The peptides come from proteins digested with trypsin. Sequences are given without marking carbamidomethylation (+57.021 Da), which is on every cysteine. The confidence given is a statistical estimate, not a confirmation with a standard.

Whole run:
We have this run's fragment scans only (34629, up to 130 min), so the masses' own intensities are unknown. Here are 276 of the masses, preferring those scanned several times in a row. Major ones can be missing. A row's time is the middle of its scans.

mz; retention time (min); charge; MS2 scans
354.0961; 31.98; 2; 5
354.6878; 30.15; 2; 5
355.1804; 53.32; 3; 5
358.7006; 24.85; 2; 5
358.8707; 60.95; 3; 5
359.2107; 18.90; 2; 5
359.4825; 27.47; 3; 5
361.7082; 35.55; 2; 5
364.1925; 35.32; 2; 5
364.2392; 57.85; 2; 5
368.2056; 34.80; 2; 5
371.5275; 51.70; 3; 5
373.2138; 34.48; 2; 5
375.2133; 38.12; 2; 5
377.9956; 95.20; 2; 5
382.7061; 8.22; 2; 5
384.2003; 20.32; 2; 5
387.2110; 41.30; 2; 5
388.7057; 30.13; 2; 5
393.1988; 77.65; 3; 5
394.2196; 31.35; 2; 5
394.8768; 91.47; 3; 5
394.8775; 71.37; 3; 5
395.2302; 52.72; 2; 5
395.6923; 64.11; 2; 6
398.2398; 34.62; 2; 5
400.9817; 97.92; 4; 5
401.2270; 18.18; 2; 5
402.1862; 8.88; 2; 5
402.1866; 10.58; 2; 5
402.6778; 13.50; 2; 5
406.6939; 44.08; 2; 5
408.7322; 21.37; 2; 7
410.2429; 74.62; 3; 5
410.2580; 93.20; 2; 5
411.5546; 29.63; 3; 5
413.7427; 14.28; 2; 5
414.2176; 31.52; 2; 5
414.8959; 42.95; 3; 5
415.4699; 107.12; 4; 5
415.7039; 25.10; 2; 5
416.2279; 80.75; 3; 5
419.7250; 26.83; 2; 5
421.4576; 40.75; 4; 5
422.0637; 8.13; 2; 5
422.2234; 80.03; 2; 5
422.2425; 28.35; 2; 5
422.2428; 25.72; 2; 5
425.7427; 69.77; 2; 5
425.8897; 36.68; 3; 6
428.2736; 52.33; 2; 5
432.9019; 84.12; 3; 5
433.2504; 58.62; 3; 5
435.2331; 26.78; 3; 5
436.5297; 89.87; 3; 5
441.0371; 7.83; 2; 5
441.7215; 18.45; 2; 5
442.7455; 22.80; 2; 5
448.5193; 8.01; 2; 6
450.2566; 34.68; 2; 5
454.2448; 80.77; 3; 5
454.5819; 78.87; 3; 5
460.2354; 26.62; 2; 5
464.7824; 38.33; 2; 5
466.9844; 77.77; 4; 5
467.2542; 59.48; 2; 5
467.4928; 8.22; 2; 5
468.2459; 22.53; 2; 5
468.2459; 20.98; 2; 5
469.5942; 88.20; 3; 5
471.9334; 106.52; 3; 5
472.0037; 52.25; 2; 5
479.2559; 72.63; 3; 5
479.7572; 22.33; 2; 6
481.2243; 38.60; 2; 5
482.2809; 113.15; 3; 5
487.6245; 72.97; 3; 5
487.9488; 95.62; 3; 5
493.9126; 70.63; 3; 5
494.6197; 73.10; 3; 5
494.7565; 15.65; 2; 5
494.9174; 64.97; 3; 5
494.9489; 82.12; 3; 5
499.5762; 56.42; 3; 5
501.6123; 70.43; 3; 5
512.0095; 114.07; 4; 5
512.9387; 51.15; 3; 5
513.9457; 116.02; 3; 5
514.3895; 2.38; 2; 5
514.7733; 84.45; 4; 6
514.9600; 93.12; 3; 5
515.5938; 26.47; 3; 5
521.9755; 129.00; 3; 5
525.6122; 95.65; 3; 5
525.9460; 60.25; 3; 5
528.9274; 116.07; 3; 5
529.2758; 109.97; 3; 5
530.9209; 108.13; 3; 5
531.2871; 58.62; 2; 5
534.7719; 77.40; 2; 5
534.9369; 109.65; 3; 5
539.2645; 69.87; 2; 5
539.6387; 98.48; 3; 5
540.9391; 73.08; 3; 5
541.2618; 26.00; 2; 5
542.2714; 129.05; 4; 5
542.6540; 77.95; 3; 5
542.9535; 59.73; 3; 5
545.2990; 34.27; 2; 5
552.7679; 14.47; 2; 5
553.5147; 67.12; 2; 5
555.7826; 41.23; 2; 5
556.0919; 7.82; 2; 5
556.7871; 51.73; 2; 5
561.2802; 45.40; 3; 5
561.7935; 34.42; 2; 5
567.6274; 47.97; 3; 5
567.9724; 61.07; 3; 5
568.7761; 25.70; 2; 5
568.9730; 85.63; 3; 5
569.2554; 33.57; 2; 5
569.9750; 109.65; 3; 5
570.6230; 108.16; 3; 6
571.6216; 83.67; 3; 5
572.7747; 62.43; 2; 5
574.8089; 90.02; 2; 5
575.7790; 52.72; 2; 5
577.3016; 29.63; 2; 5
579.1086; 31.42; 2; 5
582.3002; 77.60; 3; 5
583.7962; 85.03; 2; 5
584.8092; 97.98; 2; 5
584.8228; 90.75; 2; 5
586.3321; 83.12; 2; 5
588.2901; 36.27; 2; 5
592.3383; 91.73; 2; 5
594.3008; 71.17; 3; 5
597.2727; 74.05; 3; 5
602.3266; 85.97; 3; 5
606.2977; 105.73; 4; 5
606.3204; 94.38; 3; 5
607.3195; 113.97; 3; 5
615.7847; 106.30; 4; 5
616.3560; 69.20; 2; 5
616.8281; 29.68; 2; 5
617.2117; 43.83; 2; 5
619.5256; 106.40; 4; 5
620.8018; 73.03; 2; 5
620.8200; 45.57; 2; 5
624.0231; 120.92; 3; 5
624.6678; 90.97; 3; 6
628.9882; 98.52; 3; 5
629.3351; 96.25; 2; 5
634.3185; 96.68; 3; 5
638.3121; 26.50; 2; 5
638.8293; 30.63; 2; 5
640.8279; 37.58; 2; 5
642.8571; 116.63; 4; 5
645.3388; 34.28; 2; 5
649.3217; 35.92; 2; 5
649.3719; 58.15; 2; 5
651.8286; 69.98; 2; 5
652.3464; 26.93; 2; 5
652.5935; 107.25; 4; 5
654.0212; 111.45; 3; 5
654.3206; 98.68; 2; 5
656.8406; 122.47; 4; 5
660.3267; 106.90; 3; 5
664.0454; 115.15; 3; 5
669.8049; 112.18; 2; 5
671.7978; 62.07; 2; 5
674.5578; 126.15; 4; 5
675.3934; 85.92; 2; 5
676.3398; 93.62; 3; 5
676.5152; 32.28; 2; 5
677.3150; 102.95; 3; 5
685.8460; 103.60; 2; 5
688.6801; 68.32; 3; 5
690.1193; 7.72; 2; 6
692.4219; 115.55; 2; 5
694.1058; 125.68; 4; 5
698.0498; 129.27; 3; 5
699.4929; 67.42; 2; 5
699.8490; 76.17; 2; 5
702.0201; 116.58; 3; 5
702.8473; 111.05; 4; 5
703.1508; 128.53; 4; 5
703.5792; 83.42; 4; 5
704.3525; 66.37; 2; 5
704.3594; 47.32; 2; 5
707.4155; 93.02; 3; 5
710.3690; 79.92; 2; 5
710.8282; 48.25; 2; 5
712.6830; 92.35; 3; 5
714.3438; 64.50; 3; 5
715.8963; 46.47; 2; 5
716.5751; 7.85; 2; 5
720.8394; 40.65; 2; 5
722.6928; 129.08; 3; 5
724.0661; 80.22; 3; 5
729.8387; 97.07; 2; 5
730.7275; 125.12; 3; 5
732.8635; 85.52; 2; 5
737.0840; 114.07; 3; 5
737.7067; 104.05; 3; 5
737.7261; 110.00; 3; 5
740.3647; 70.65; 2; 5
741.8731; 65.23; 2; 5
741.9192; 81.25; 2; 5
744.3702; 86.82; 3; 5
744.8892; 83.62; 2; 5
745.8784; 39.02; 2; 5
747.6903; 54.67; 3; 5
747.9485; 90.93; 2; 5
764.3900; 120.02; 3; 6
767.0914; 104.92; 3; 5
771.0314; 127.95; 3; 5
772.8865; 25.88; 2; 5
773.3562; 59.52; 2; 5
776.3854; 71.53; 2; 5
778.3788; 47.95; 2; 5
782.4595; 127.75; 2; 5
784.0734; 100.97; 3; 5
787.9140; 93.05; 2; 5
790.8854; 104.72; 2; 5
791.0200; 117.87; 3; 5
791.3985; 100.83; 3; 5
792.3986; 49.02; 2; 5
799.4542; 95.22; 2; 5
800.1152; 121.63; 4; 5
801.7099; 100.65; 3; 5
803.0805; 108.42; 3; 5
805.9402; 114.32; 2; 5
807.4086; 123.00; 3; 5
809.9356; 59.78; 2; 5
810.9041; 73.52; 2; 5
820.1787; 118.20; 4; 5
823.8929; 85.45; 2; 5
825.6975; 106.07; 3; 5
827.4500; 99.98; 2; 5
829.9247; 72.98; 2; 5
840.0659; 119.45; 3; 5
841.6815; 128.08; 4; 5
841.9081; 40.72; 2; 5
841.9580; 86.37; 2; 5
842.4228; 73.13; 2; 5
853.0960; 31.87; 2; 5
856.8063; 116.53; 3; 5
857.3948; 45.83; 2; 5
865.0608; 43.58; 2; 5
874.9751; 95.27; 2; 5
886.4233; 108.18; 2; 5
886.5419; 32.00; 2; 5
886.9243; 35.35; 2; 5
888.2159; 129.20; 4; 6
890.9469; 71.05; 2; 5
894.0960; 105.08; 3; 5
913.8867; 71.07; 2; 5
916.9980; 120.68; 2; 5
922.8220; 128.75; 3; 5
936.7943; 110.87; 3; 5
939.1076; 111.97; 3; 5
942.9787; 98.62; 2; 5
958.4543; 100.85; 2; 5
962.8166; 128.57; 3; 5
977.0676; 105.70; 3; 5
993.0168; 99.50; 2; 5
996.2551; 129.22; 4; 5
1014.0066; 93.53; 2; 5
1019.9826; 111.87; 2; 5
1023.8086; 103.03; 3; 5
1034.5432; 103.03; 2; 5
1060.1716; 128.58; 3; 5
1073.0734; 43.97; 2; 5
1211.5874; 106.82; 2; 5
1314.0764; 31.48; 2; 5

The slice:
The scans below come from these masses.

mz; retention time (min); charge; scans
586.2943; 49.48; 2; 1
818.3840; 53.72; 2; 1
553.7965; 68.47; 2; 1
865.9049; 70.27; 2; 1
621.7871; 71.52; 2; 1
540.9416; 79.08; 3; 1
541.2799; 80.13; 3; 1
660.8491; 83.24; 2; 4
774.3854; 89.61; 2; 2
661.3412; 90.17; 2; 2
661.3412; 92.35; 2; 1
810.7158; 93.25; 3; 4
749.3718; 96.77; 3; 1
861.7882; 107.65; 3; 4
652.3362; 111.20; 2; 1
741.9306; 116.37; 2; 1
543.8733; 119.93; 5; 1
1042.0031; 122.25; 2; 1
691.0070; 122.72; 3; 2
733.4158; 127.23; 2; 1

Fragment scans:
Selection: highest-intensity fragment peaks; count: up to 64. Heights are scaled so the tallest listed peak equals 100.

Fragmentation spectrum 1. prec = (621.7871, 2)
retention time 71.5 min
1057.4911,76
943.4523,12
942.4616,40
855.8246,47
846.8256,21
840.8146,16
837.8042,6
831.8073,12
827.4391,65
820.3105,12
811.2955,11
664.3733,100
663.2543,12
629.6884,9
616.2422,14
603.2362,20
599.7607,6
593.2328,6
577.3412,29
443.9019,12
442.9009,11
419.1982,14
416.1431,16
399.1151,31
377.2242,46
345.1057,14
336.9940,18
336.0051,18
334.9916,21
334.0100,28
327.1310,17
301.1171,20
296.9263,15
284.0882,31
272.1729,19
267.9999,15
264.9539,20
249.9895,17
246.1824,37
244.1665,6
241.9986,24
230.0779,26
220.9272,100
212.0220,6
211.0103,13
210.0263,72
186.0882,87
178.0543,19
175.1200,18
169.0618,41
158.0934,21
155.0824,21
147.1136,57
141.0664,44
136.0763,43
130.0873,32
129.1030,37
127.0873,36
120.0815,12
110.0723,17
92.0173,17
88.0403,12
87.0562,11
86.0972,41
Proposed sequence: ANDDYSSIMVK
Probability correct: 99%
What each peak is: immonium L/I at 86.0972, immonium N at 87.0562, immonium D at 88.0403, y1-H2O at 129.1030, y1-NH3 at 130.0873, immonium Y at 136.0763, y1 at 147.1136, a2 at 158.0934, b2-NH3 at 169.0618, b2 at 186.0882, int. ND at 230.0779, y2 at 246.1824, b3-NH3 at 284.0882, b3 at 301.1171, int. NDD at 345.1057, y3 at 377.2242, b4-NH3 at 399.1151, b4 at 416.1431, int. SSIM at 419.1982, y5 at 577.3412, y6 at 664.3733, y7 at 827.4391, y8 at 942.4616, y9 at 1057.4911

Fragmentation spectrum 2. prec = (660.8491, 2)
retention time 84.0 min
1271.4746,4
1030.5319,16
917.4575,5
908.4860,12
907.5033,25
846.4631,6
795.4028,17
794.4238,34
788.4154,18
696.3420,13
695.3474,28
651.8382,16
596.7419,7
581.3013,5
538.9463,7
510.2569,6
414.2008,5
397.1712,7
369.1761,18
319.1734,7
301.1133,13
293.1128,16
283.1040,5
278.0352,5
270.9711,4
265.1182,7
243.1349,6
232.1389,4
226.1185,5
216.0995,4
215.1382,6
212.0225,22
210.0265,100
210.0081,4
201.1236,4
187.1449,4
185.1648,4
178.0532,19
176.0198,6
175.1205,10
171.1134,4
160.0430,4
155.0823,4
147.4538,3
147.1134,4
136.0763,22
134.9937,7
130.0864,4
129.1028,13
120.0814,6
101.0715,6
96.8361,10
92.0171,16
Proposed sequence: QGDILVNASTFR
Probability correct: 99%
What each peak is: a1 at 101.0715, immonium F at 120.0814, y1 at 175.1205, b3-H2O at 283.1040, b3 at 301.1133, b4-NH3 at 397.1712, b4 at 414.2008, b5-NH3 at 510.2569, y5 at 581.3013, prec-H2O++ at 651.8382, y6 at 695.3474, y7 at 794.4238, y8 at 907.5033

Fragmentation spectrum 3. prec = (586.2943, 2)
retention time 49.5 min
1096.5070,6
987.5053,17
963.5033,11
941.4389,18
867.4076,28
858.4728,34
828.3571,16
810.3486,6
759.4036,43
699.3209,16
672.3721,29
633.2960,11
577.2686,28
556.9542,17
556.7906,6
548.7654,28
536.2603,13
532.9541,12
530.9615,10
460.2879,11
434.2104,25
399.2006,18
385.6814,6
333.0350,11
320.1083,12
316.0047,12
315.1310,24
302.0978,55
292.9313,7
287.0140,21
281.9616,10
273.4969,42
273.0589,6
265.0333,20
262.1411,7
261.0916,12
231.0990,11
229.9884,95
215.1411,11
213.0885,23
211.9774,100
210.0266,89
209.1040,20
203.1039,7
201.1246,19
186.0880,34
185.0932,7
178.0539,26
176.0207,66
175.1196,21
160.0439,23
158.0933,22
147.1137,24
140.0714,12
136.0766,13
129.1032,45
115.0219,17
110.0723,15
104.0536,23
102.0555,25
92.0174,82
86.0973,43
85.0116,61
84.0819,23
Proposed sequence: unidentified

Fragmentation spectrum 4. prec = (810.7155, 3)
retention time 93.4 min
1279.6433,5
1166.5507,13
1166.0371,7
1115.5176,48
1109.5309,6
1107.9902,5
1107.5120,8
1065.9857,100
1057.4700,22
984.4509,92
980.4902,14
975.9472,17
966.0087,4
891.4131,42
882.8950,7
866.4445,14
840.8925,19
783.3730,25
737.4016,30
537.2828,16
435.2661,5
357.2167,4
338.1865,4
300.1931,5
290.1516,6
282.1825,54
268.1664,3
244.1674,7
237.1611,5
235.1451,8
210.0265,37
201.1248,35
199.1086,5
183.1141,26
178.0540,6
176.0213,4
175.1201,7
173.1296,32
Proposed sequence: VTVYWTDRDGQENESLAQYR
Probability correct: 99%
What each peak is: a2 at 173.1296, y1 at 175.1201, b2-H2O at 183.1141, b2 at 201.1248, b3-H2O at 282.1825, b3 at 300.1931, y2 at 338.1865, y4 at 537.2828, y6 at 737.4016, y13++ at 783.3730, y14++ at 840.8925, y7 at 866.4445, y15-NH3++ at 882.8950, y15++ at 891.4131, y16-NH3++ at 975.9472, y8 at 980.4902, y16++ at 984.4509, y17-NH3++ at 1057.4700, y17++ at 1065.9857, y9 at 1109.5309, y18++ at 1115.5176, y19++ at 1166.0371

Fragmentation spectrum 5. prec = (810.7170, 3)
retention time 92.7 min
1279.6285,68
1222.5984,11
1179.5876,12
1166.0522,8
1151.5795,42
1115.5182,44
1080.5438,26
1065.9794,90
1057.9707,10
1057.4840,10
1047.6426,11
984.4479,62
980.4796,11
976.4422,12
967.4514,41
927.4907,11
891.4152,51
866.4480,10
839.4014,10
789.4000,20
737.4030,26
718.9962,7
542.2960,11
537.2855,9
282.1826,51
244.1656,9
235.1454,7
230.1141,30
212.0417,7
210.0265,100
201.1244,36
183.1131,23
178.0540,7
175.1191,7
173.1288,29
Same precursor as scan 4. Recurring here: that scan's y6, y7, y8, y15++, y16++, y17++, y18++ and y19++.
Proposed sequence: VTVYWTDRDGQENESLAQYR
Probability correct: 99%
What each peak is: a2 at 173.1288, y1 at 175.1191, b2-H2O at 183.1131, b2 at 201.1244, b3-H2O at 282.1826, y4 at 537.2855, y6 at 737.4030, y7 at 866.4480, y15++ at 891.4152, y8 at 980.4796, y16++ at 984.4479, y17-NH3++ at 1057.4840, y17++ at 1065.9794, y18++ at 1115.5182, y19++ at 1166.0522

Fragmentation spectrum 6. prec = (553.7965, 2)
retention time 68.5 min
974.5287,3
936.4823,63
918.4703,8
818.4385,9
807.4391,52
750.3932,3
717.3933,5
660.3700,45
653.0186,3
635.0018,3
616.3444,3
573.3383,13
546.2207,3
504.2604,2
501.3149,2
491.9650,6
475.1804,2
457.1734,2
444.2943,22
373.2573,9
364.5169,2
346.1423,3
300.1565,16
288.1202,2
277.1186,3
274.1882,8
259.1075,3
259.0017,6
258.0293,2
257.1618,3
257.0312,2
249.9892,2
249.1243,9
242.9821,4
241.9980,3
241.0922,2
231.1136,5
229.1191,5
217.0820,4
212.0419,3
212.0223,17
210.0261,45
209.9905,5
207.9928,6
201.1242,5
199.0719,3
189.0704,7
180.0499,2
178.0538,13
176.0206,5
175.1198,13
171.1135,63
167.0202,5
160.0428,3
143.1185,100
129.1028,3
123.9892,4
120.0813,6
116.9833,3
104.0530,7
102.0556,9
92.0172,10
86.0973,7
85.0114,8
Proposed sequence: AVEFSEAVVR
Probability correct: 99%
What each peak is: immonium E at 102.0556, immonium F at 120.0813, a2 at 143.1185, b2 at 171.1135, y1 at 175.1198, int. SE-H2O at 199.0719, int. VE-CO at 201.1242, int. SE at 217.0820, int. VE at 229.1191, int. EF-CO at 249.1243, y2-NH3 at 257.1618, int. EF-H2O at 259.1075, y2 at 274.1882, int. EF at 277.1186, int. SEA at 288.1202, b3 at 300.1565, y3 at 373.2573, y4 at 444.2943, y5 at 573.3383, y6 at 660.3700, y7 at 807.4391, y8-H2O at 918.4703, y8 at 936.4823

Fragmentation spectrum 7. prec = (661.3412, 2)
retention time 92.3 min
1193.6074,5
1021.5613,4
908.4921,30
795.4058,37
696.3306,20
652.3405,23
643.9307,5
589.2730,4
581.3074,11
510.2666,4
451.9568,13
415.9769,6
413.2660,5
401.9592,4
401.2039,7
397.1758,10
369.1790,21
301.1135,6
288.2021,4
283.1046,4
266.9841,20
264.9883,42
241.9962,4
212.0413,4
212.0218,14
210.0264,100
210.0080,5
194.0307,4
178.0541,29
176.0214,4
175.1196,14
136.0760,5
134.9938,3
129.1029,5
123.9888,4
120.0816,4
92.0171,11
Against scan 2, this peptide measures about 0.98 Da heavier. Recurring here: that scan's b3, y1 and y5. Shifted by that mass: that scan's y6 to 696.3306, y7 to 795.4058, y8 to 908.4921.
Proposed sequence: QGDILVN[Deamidated]ASTFR
Probability correct: 99%
What each peak is: immonium F at 120.0816, y1 at 175.1196, b3-H2O at 283.1046, b3 at 301.1135, b4-NH3 at 397.1758, y4 at 510.2666, y5 at 581.3074, prec-H2O++ at 652.3405, y6 at 696.3306, y7 at 795.4058, y8 at 908.4921, y9 at 1021.5613, y11 at 1193.6074

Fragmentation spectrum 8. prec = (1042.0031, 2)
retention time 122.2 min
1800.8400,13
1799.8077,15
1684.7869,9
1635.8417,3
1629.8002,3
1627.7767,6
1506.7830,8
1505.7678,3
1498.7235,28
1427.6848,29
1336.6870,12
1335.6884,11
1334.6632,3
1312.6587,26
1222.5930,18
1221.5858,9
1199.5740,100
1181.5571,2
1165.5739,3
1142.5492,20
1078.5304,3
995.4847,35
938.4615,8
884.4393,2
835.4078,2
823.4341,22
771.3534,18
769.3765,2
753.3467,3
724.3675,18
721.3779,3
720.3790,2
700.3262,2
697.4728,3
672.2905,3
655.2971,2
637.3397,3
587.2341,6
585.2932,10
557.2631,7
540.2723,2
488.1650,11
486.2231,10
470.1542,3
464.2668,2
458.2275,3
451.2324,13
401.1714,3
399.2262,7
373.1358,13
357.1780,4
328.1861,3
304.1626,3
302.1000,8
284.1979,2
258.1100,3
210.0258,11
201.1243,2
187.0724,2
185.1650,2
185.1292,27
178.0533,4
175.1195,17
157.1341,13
Proposed sequence: ALVDGEADIGFGDVSSVFER
Probability correct: 99%
What each peak is: a2 at 157.1341, y1 at 175.1195, b2 at 185.1292, int. GE at 187.0724, int. GEA at 258.1100, b3 at 284.1979, int. DGE at 302.1000, y2 at 304.1626, int. LVD at 328.1861, int. ADIG at 357.1780, int. DGEA at 373.1358, b4 at 399.2262, int. VDGE at 401.1714, y3 at 451.2324, b6 at 585.2932, y6 at 724.3675, b8-H2O at 753.3467, b8 at 771.3534, y7 at 823.4341, b9 at 884.4393, y8 at 938.4615, y9 at 995.4847, y10 at 1142.5492, y11-H2O at 1181.5571, y11 at 1199.5740, y12 at 1312.6587, y13 at 1427.6848, y14 at 1498.7235, y15 at 1627.7767, y16 at 1684.7869, y17 at 1799.8077

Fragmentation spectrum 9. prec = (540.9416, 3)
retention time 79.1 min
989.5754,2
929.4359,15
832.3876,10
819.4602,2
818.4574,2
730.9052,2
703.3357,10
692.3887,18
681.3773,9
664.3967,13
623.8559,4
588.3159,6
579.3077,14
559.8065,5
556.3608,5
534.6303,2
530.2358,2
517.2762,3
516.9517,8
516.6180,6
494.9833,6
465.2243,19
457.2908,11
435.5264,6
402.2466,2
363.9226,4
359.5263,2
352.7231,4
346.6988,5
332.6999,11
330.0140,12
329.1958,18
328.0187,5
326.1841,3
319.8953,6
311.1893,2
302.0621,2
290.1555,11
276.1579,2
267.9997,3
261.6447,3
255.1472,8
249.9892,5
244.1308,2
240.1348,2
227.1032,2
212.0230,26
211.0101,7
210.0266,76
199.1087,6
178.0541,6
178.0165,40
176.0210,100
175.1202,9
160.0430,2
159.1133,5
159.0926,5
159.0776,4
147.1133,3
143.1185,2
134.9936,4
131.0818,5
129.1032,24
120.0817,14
Proposed sequence: VREHGLPEDADNLR
Probability correct: 99%
What each peak is: b2-NH3++ at 120.0817, y1 at 175.1202, b4++ at 261.6447, b5++ at 290.1555, b6++ at 346.6988, y3 at 402.2466, y8++ at 465.2243, y4 at 517.2762, b5 at 579.3077, y5 at 588.3159, a6 at 664.3967, b6 at 692.3887, y6 at 703.3357, y7 at 832.3876, y8 at 929.4359

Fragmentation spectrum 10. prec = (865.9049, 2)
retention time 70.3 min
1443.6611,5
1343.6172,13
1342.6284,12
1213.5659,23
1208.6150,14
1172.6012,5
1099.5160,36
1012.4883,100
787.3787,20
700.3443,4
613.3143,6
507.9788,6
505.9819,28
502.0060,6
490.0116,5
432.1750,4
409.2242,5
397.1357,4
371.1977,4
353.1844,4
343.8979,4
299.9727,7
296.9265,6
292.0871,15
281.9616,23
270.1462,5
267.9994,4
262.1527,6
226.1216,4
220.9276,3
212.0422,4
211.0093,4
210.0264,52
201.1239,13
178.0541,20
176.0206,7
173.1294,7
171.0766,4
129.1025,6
Proposed sequence: LSSTENSPQSSGFFSR
Probability correct: 99%
What each peak is: a2 at 173.1294, b2 at 201.1239, int. PQ at 226.1216, y2 at 262.1527, b3-H2O at 270.1462, b4-H2O at 371.1977, y3 at 409.2242, int. STEN at 432.1750, y5 at 613.3143, y6 at 700.3443, y7 at 787.3787, y9 at 1012.4883, y10 at 1099.5160, y11 at 1213.5659, y12 at 1342.6284, y13 at 1443.6611

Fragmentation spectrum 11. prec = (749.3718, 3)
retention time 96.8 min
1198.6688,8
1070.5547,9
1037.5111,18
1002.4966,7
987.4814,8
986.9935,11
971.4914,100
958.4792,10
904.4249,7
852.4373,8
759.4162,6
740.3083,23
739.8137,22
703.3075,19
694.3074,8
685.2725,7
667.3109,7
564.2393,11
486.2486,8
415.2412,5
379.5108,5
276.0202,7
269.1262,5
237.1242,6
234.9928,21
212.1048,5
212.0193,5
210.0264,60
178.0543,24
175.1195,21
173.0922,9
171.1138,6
Proposed sequence: ATTGPDFGDSVKVPDEIDVQR
Probability correct: 90%
What each peak is: b2 at 173.0922, y1 at 175.1195, y8++ at 486.2486, y6 at 759.4162, y15++ at 852.4373, y17++ at 958.4792, y8 at 971.4914, y18++ at 986.9935, y19++ at 1037.5111, y9 at 1070.5547, y10 at 1198.6688

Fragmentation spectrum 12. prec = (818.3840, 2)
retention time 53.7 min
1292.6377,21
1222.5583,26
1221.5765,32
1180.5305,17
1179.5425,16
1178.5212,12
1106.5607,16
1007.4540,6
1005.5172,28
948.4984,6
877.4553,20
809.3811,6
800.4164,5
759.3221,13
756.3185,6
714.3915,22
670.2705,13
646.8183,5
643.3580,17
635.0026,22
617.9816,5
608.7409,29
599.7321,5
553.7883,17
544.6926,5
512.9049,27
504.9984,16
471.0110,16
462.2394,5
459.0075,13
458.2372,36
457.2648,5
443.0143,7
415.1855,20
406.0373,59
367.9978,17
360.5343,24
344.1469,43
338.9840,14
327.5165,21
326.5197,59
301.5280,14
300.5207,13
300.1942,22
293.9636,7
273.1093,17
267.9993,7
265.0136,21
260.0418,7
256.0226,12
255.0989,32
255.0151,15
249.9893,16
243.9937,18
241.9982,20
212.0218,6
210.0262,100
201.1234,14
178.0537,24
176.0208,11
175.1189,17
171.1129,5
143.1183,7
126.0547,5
Proposed sequence: [Acetyl]-TEAADTGAYAGKPADR
Probability correct: 99%
What each peak is: y1 at 175.1189, b2-H2O at 255.0989, b2 at 273.1093, b3 at 344.1469, b4 at 415.1855, y4 at 458.2372, y11++ at 553.7883, y6 at 643.3580, y13++ at 646.8183, b7-H2O at 670.2705, y7 at 714.3915, b8 at 759.3221, prec-H2O++ at 809.3811, y8 at 877.4553, y9 at 948.4984, y10 at 1005.5172, y11 at 1106.5607, b12 at 1178.5212, y12 at 1221.5765, y13 at 1292.6377

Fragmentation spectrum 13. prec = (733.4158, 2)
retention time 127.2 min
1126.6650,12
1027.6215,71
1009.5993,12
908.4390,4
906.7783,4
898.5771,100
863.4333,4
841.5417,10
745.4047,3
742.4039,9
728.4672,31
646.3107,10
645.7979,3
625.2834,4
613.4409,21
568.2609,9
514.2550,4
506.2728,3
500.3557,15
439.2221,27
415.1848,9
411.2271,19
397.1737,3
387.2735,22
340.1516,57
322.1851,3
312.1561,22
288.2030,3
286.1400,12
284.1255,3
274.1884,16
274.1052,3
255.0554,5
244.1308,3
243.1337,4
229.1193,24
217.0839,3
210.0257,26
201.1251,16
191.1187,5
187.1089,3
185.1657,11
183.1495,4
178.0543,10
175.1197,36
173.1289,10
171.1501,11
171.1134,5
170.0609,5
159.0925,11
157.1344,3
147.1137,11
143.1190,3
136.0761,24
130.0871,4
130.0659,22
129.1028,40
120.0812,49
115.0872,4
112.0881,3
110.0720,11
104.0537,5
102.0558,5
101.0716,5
Proposed sequence: [Gln->pyro-Glu]-QEVVEGLDILIVR
Probability correct: 99%
What each peak is: immonium Q at 101.0716, immonium E at 102.0558, immonium R-NH3 at 112.0881, int. GL-CO at 143.1190, int. GL at 171.1134, y1 at 175.1197, int. EV-CO at 201.1251, int. EV at 229.1193, y2 at 274.1884, int. VEG at 286.1400, a3 at 312.1561, b3 at 340.1516, y3 at 387.2735, a4 at 411.2271, int. EGLD at 415.1848, b4 at 439.2221, y4 at 500.3557, b5 at 568.2609, y5 at 613.4409, b6 at 625.2834, y6 at 728.4672, y7 at 841.5417, y8 at 898.5771, y9-H2O at 1009.5993, y9 at 1027.6215

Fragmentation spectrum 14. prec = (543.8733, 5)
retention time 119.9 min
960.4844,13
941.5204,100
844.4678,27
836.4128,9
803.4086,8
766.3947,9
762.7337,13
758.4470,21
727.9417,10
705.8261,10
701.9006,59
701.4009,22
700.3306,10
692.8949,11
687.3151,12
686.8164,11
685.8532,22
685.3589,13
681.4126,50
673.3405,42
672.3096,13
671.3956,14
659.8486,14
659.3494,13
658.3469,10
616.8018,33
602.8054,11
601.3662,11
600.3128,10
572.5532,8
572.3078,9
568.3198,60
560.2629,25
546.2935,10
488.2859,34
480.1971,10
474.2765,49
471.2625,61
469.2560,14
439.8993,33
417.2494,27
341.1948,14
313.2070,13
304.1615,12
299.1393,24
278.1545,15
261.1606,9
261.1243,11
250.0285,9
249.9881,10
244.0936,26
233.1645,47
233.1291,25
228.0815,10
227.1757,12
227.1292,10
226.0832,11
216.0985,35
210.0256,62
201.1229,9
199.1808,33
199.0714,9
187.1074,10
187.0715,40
Proposed sequence: DANEPESSRDFGKDIIPYIVQHGK
Probability correct: 90%
What each peak is: b2 at 187.0715, y2-NH3 at 187.1074, y3 at 341.1948, y4 at 469.2560, y8++ at 471.2625, y5 at 568.3198, y6 at 681.4126, y20+++ at 762.7337, y7 at 844.4678, y8 at 941.5204

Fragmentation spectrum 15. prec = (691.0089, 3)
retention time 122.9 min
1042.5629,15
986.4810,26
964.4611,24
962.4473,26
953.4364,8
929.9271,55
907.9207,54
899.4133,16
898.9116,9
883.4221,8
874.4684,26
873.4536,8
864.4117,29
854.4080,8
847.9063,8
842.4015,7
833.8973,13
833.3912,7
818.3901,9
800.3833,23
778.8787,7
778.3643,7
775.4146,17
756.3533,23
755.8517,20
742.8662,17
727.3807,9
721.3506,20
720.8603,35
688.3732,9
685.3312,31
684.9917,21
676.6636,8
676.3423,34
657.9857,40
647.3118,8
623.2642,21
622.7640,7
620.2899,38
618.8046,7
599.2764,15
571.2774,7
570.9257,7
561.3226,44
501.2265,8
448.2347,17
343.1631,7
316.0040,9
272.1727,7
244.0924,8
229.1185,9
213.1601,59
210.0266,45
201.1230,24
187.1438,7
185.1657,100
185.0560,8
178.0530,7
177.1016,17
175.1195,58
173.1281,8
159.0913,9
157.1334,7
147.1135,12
Proposed sequence: no confident match

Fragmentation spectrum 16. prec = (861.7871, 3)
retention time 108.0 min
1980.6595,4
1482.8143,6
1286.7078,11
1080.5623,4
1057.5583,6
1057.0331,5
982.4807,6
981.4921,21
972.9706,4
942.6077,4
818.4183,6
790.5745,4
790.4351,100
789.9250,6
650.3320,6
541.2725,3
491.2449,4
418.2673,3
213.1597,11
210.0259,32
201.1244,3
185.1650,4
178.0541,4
Proposed sequence: no reliable match

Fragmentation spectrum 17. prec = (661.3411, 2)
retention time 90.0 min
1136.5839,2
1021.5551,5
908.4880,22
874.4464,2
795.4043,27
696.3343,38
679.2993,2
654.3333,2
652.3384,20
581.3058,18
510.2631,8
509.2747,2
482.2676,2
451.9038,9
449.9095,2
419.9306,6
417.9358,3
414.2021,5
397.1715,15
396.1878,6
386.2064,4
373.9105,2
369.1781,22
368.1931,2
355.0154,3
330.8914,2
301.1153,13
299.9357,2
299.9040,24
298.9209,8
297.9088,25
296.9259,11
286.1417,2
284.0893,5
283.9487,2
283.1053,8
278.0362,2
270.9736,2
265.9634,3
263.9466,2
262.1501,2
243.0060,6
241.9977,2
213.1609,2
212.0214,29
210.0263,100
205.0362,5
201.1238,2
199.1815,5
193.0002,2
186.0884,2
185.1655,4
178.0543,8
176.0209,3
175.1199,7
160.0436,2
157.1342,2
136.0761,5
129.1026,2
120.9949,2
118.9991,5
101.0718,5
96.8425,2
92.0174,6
The same precursor as scan 7, but 2 min earlier. The peaks in common include that scan's b3, y1, y5, y6, y7 and y8.
Proposed sequence: QGDILVN[Deamidated]ASTFR
Probability correct: 99%
What each peak is: a1 at 101.0718, y1 at 175.1199, b2 at 186.0884, b3-H2O at 283.1053, b3-NH3 at 284.0893, int. GDI at 286.1417, b3 at 301.1153, a4 at 386.2064, b4-H2O at 396.1878, b4-NH3 at 397.1715, b4 at 414.2021, b5-H2O at 509.2747, y5 at 581.3058, prec-H2O++ at 652.3384, y6 at 696.3343, y7 at 795.4043, y8 at 908.4880

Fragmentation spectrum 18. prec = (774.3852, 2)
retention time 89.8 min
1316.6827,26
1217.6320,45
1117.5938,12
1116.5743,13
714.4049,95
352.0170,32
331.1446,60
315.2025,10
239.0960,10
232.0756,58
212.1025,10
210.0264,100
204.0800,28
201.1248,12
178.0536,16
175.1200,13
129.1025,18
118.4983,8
Proposed sequence: CAVTSDSIPLDELK
Probability correct: 90%
What each peak is: y1-H2O at 129.1025, int. VT at 201.1248, a2 at 204.0800, b2 at 232.0756, b3 at 331.1446, y6 at 714.4049, y10 at 1116.5743, y11 at 1217.6320, y12 at 1316.6827

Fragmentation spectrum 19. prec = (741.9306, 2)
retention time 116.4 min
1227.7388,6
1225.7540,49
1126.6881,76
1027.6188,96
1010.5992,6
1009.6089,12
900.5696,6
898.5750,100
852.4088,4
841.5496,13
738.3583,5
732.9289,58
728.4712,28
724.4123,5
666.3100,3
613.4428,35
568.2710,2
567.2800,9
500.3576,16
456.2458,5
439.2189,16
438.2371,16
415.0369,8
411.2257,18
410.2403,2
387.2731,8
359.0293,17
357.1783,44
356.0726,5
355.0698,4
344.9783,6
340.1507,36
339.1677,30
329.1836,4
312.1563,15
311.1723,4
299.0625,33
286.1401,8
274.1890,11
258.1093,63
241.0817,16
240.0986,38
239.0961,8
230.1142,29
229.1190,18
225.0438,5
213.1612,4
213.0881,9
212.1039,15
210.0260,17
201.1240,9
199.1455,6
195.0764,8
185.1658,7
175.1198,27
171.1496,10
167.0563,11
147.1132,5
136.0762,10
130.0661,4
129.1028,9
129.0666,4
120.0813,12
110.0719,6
Compared with scan 13, the neutral mass is about 17.03 Da heavier. Shared peaks include that scan's y2, y3, y4, y5, y6, y7, y8 and y9. Moved by the same mass: scan 13's b3 to 357.1783, b4 to 456.2458.
Proposed sequence: QEVVEGLDILIVR
Probability correct: 99%
What each peak is: int. VV-CO at 171.1496, y1 at 175.1198, int. IV-CO at 185.1658, int. VV at 199.1455, int. EV-CO at 201.1240, int. IV at 213.1612, int. EV at 229.1190, a2 at 230.1142, b2-H2O at 240.0986, b2-NH3 at 241.0817, b2 at 258.1093, y2 at 274.1890, int. VEG at 286.1401, a3 at 329.1836, b3-H2O at 339.1677, b3-NH3 at 340.1507, b3 at 357.1783, y3 at 387.2731, b4-H2O at 438.2371, b4-NH3 at 439.2189, b4 at 456.2458, y4 at 500.3576, b5-H2O at 567.2800, y5 at 613.4428, y6 at 728.4712, prec-H2O++ at 732.9289, y7 at 841.5496, b8-H2O at 852.4088, y8 at 898.5750, y9-H2O at 1009.6089, y9-NH3 at 1010.5992, y9 at 1027.6188, y10 at 1126.6881, y11 at 1225.7540

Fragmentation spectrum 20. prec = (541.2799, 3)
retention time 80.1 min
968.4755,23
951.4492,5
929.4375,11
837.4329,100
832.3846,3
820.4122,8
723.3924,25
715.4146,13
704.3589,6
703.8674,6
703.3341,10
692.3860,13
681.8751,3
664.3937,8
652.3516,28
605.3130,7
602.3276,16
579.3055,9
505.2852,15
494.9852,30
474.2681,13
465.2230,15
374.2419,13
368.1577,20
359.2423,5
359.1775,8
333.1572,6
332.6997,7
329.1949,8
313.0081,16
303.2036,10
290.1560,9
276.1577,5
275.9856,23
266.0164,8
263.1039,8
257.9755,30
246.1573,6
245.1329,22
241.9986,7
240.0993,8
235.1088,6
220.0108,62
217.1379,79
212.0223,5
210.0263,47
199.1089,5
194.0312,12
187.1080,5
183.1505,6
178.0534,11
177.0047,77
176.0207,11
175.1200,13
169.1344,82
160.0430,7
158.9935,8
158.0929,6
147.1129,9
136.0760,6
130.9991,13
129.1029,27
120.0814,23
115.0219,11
Proposed sequence: VREHGLPEDADNLR with an M+1 precursor
Probability correct: 55%
Runners-up: something else (confidence 45%)
What each peak is: b2-NH3++ at 120.0814, y1-NH3 at 158.0929, y1 at 175.1200, b5++ at 290.1560, y8++ at 465.2230, b5 at 579.3055, a6 at 664.3937, b6 at 692.3860, y6 at 703.3341, y7 at 832.3846, y8 at 929.4375

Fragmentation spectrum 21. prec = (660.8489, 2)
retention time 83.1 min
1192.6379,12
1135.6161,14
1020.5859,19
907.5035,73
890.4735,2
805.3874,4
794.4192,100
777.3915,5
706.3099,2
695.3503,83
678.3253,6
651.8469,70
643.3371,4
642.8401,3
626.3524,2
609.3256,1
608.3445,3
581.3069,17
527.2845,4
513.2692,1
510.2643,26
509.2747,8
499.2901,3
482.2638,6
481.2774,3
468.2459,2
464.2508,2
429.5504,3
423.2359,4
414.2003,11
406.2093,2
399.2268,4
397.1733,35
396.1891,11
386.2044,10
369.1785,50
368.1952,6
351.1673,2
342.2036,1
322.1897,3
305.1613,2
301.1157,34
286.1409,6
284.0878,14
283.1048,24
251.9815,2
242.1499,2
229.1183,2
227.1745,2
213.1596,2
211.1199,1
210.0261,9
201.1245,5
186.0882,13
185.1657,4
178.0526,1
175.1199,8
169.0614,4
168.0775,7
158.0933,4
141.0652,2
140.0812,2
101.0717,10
Same precursor as scan 2. The peaks in common include that scan's b3, b4, y1, y5, y6, y7 and y8.
Proposed sequence: QGDILVNASTFR
Probability correct: 99%
What each peak is: a1 at 101.0717, a2 at 158.0933, b2-H2O at 168.0775, b2-NH3 at 169.0614, y1 at 175.1199, int. LV-CO at 185.1657, b2 at 186.0882, int. DI-CO at 201.1245, int. LV at 213.1596, int. IL at 227.1745, int. DI at 229.1183, b3-H2O at 283.1048, b3-NH3 at 284.0878, int. GDI at 286.1409, b3 at 301.1157, y2-NH3 at 305.1613, y2 at 322.1897, int. DIL at 342.2036, a4 at 386.2044, b4-H2O at 396.1891, b4-NH3 at 397.1733, int. GDIL at 399.2268, y3-NH3 at 406.2093, b4 at 414.2003, y3 at 423.2359, a5 at 499.2901, b5-H2O at 509.2747, y4 at 510.2643, b5 at 527.2845, y5 at 581.3069, b6-H2O at 608.3445, b6-NH3 at 609.3256, b6 at 626.3524, prec-H2O++ at 651.8469, y6-NH3 at 678.3253, y6 at 695.3503, y7-NH3 at 777.3915, y7 at 794.4192, y8-NH3 at 890.4735, y8 at 907.5035, y9 at 1020.5859, y10 at 1135.6161, y11 at 1192.6379

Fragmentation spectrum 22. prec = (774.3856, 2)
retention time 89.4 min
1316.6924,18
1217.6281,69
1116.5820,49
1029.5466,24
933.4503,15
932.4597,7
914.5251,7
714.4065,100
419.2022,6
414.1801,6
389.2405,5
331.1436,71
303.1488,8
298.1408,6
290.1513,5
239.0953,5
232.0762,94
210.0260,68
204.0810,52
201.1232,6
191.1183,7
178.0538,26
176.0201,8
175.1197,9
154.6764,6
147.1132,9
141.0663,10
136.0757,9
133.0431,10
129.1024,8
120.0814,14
Same precursor as scan 18 and at about the same time. Shared peaks include that scan's b2, b3, y6, y10, y11 and y12.
Proposed sequence: CAVTSDSIPLDELK
Probability correct: 99%
What each peak is: y1-H2O at 129.1024, a1 at 133.0431, y1 at 147.1132, int. VT at 201.1232, a2 at 204.0810, b2 at 232.0762, a3 at 303.1488, b3 at 331.1436, y3 at 389.2405, b4-H2O at 414.1801, y6 at 714.4065, y8 at 914.5251, y9 at 1029.5466, y10 at 1116.5820, y11 at 1217.6281, y12 at 1316.6924

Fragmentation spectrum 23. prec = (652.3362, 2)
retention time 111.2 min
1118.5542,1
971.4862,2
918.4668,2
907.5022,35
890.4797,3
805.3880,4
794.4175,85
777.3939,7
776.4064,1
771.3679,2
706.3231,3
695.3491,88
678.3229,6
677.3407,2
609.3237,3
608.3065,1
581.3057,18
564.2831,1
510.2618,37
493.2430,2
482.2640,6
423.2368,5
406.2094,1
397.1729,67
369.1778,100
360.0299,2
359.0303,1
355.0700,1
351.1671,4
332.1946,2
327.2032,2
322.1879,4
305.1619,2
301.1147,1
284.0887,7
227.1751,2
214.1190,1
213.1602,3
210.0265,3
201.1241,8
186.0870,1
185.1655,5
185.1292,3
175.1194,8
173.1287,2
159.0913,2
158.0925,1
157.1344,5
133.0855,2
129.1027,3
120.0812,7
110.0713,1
Relative to scan 21, the neutral mass is about 17.03 Da lighter. Shared peaks include scan 21's y1, y2, y3, y5, y6 and y8. Shifted by that mass: scan 21's b3 to 284.0887, b4 to 397.1729, b5 to 510.2618, b6 to 609.3237.
Proposed sequence: [Gln->pyro-Glu]-QGDILVNASTFR
Probability correct: 99%
What each peak is: immonium F at 120.0812, y1-NH3 at 158.0925, y1 at 175.1194, int. LV-CO at 185.1655, int. NA at 186.0870, int. LV at 213.1602, int. VN at 214.1190, int. IL at 227.1751, b3 at 284.0887, y2-NH3 at 305.1619, y2 at 322.1879, int. LVN at 327.2032, a4 at 369.1778, b4 at 397.1729, y3-NH3 at 406.2094, y3 at 423.2368, a5 at 482.2640, y4-NH3 at 493.2430, b5 at 510.2618, y5-NH3 at 564.2831, y5 at 581.3057, b6 at 609.3237, y6-H2O at 677.3407, y6-NH3 at 678.3229, y6 at 695.3491, y7-NH3 at 777.3939, y8-NH3 at 890.4797, y8 at 907.5022

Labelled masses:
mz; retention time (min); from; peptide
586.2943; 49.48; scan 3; unlabelled
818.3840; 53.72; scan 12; [Acetyl]-TEAADTGAYAGKPADR
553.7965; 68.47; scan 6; AVEFSEAVVR
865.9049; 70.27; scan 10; LSSTENSPQSSGFFSR
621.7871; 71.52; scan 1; ANDDYSSIMVK
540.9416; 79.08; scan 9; VREHGLPEDADNLR
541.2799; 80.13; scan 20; VREHGLPEDADNLR with an M+1 precursor (uncertain)
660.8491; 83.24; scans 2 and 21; QGDILVNASTFR
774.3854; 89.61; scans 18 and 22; CAVTSDSIPLDELK
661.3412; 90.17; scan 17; QGDILVN[Deamidated]ASTFR
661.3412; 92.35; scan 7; QGDILVN[Deamidated]ASTFR
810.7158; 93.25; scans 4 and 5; VTVYWTDRDGQENESLAQYR
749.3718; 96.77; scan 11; ATTGPDFGDSVKVPDEIDVQR
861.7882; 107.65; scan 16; unlabelled
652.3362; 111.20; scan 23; [Gln->pyro-Glu]-QGDILVNASTFR
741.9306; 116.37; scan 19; QEVVEGLDILIVR
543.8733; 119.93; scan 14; DANEPESSRDFGKDIIPYIVQHGK
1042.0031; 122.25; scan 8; ALVDGEADIGFGDVSSVFER
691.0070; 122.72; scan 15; unlabelled
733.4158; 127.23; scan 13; [Gln->pyro-Glu]-QEVVEGLDILIVR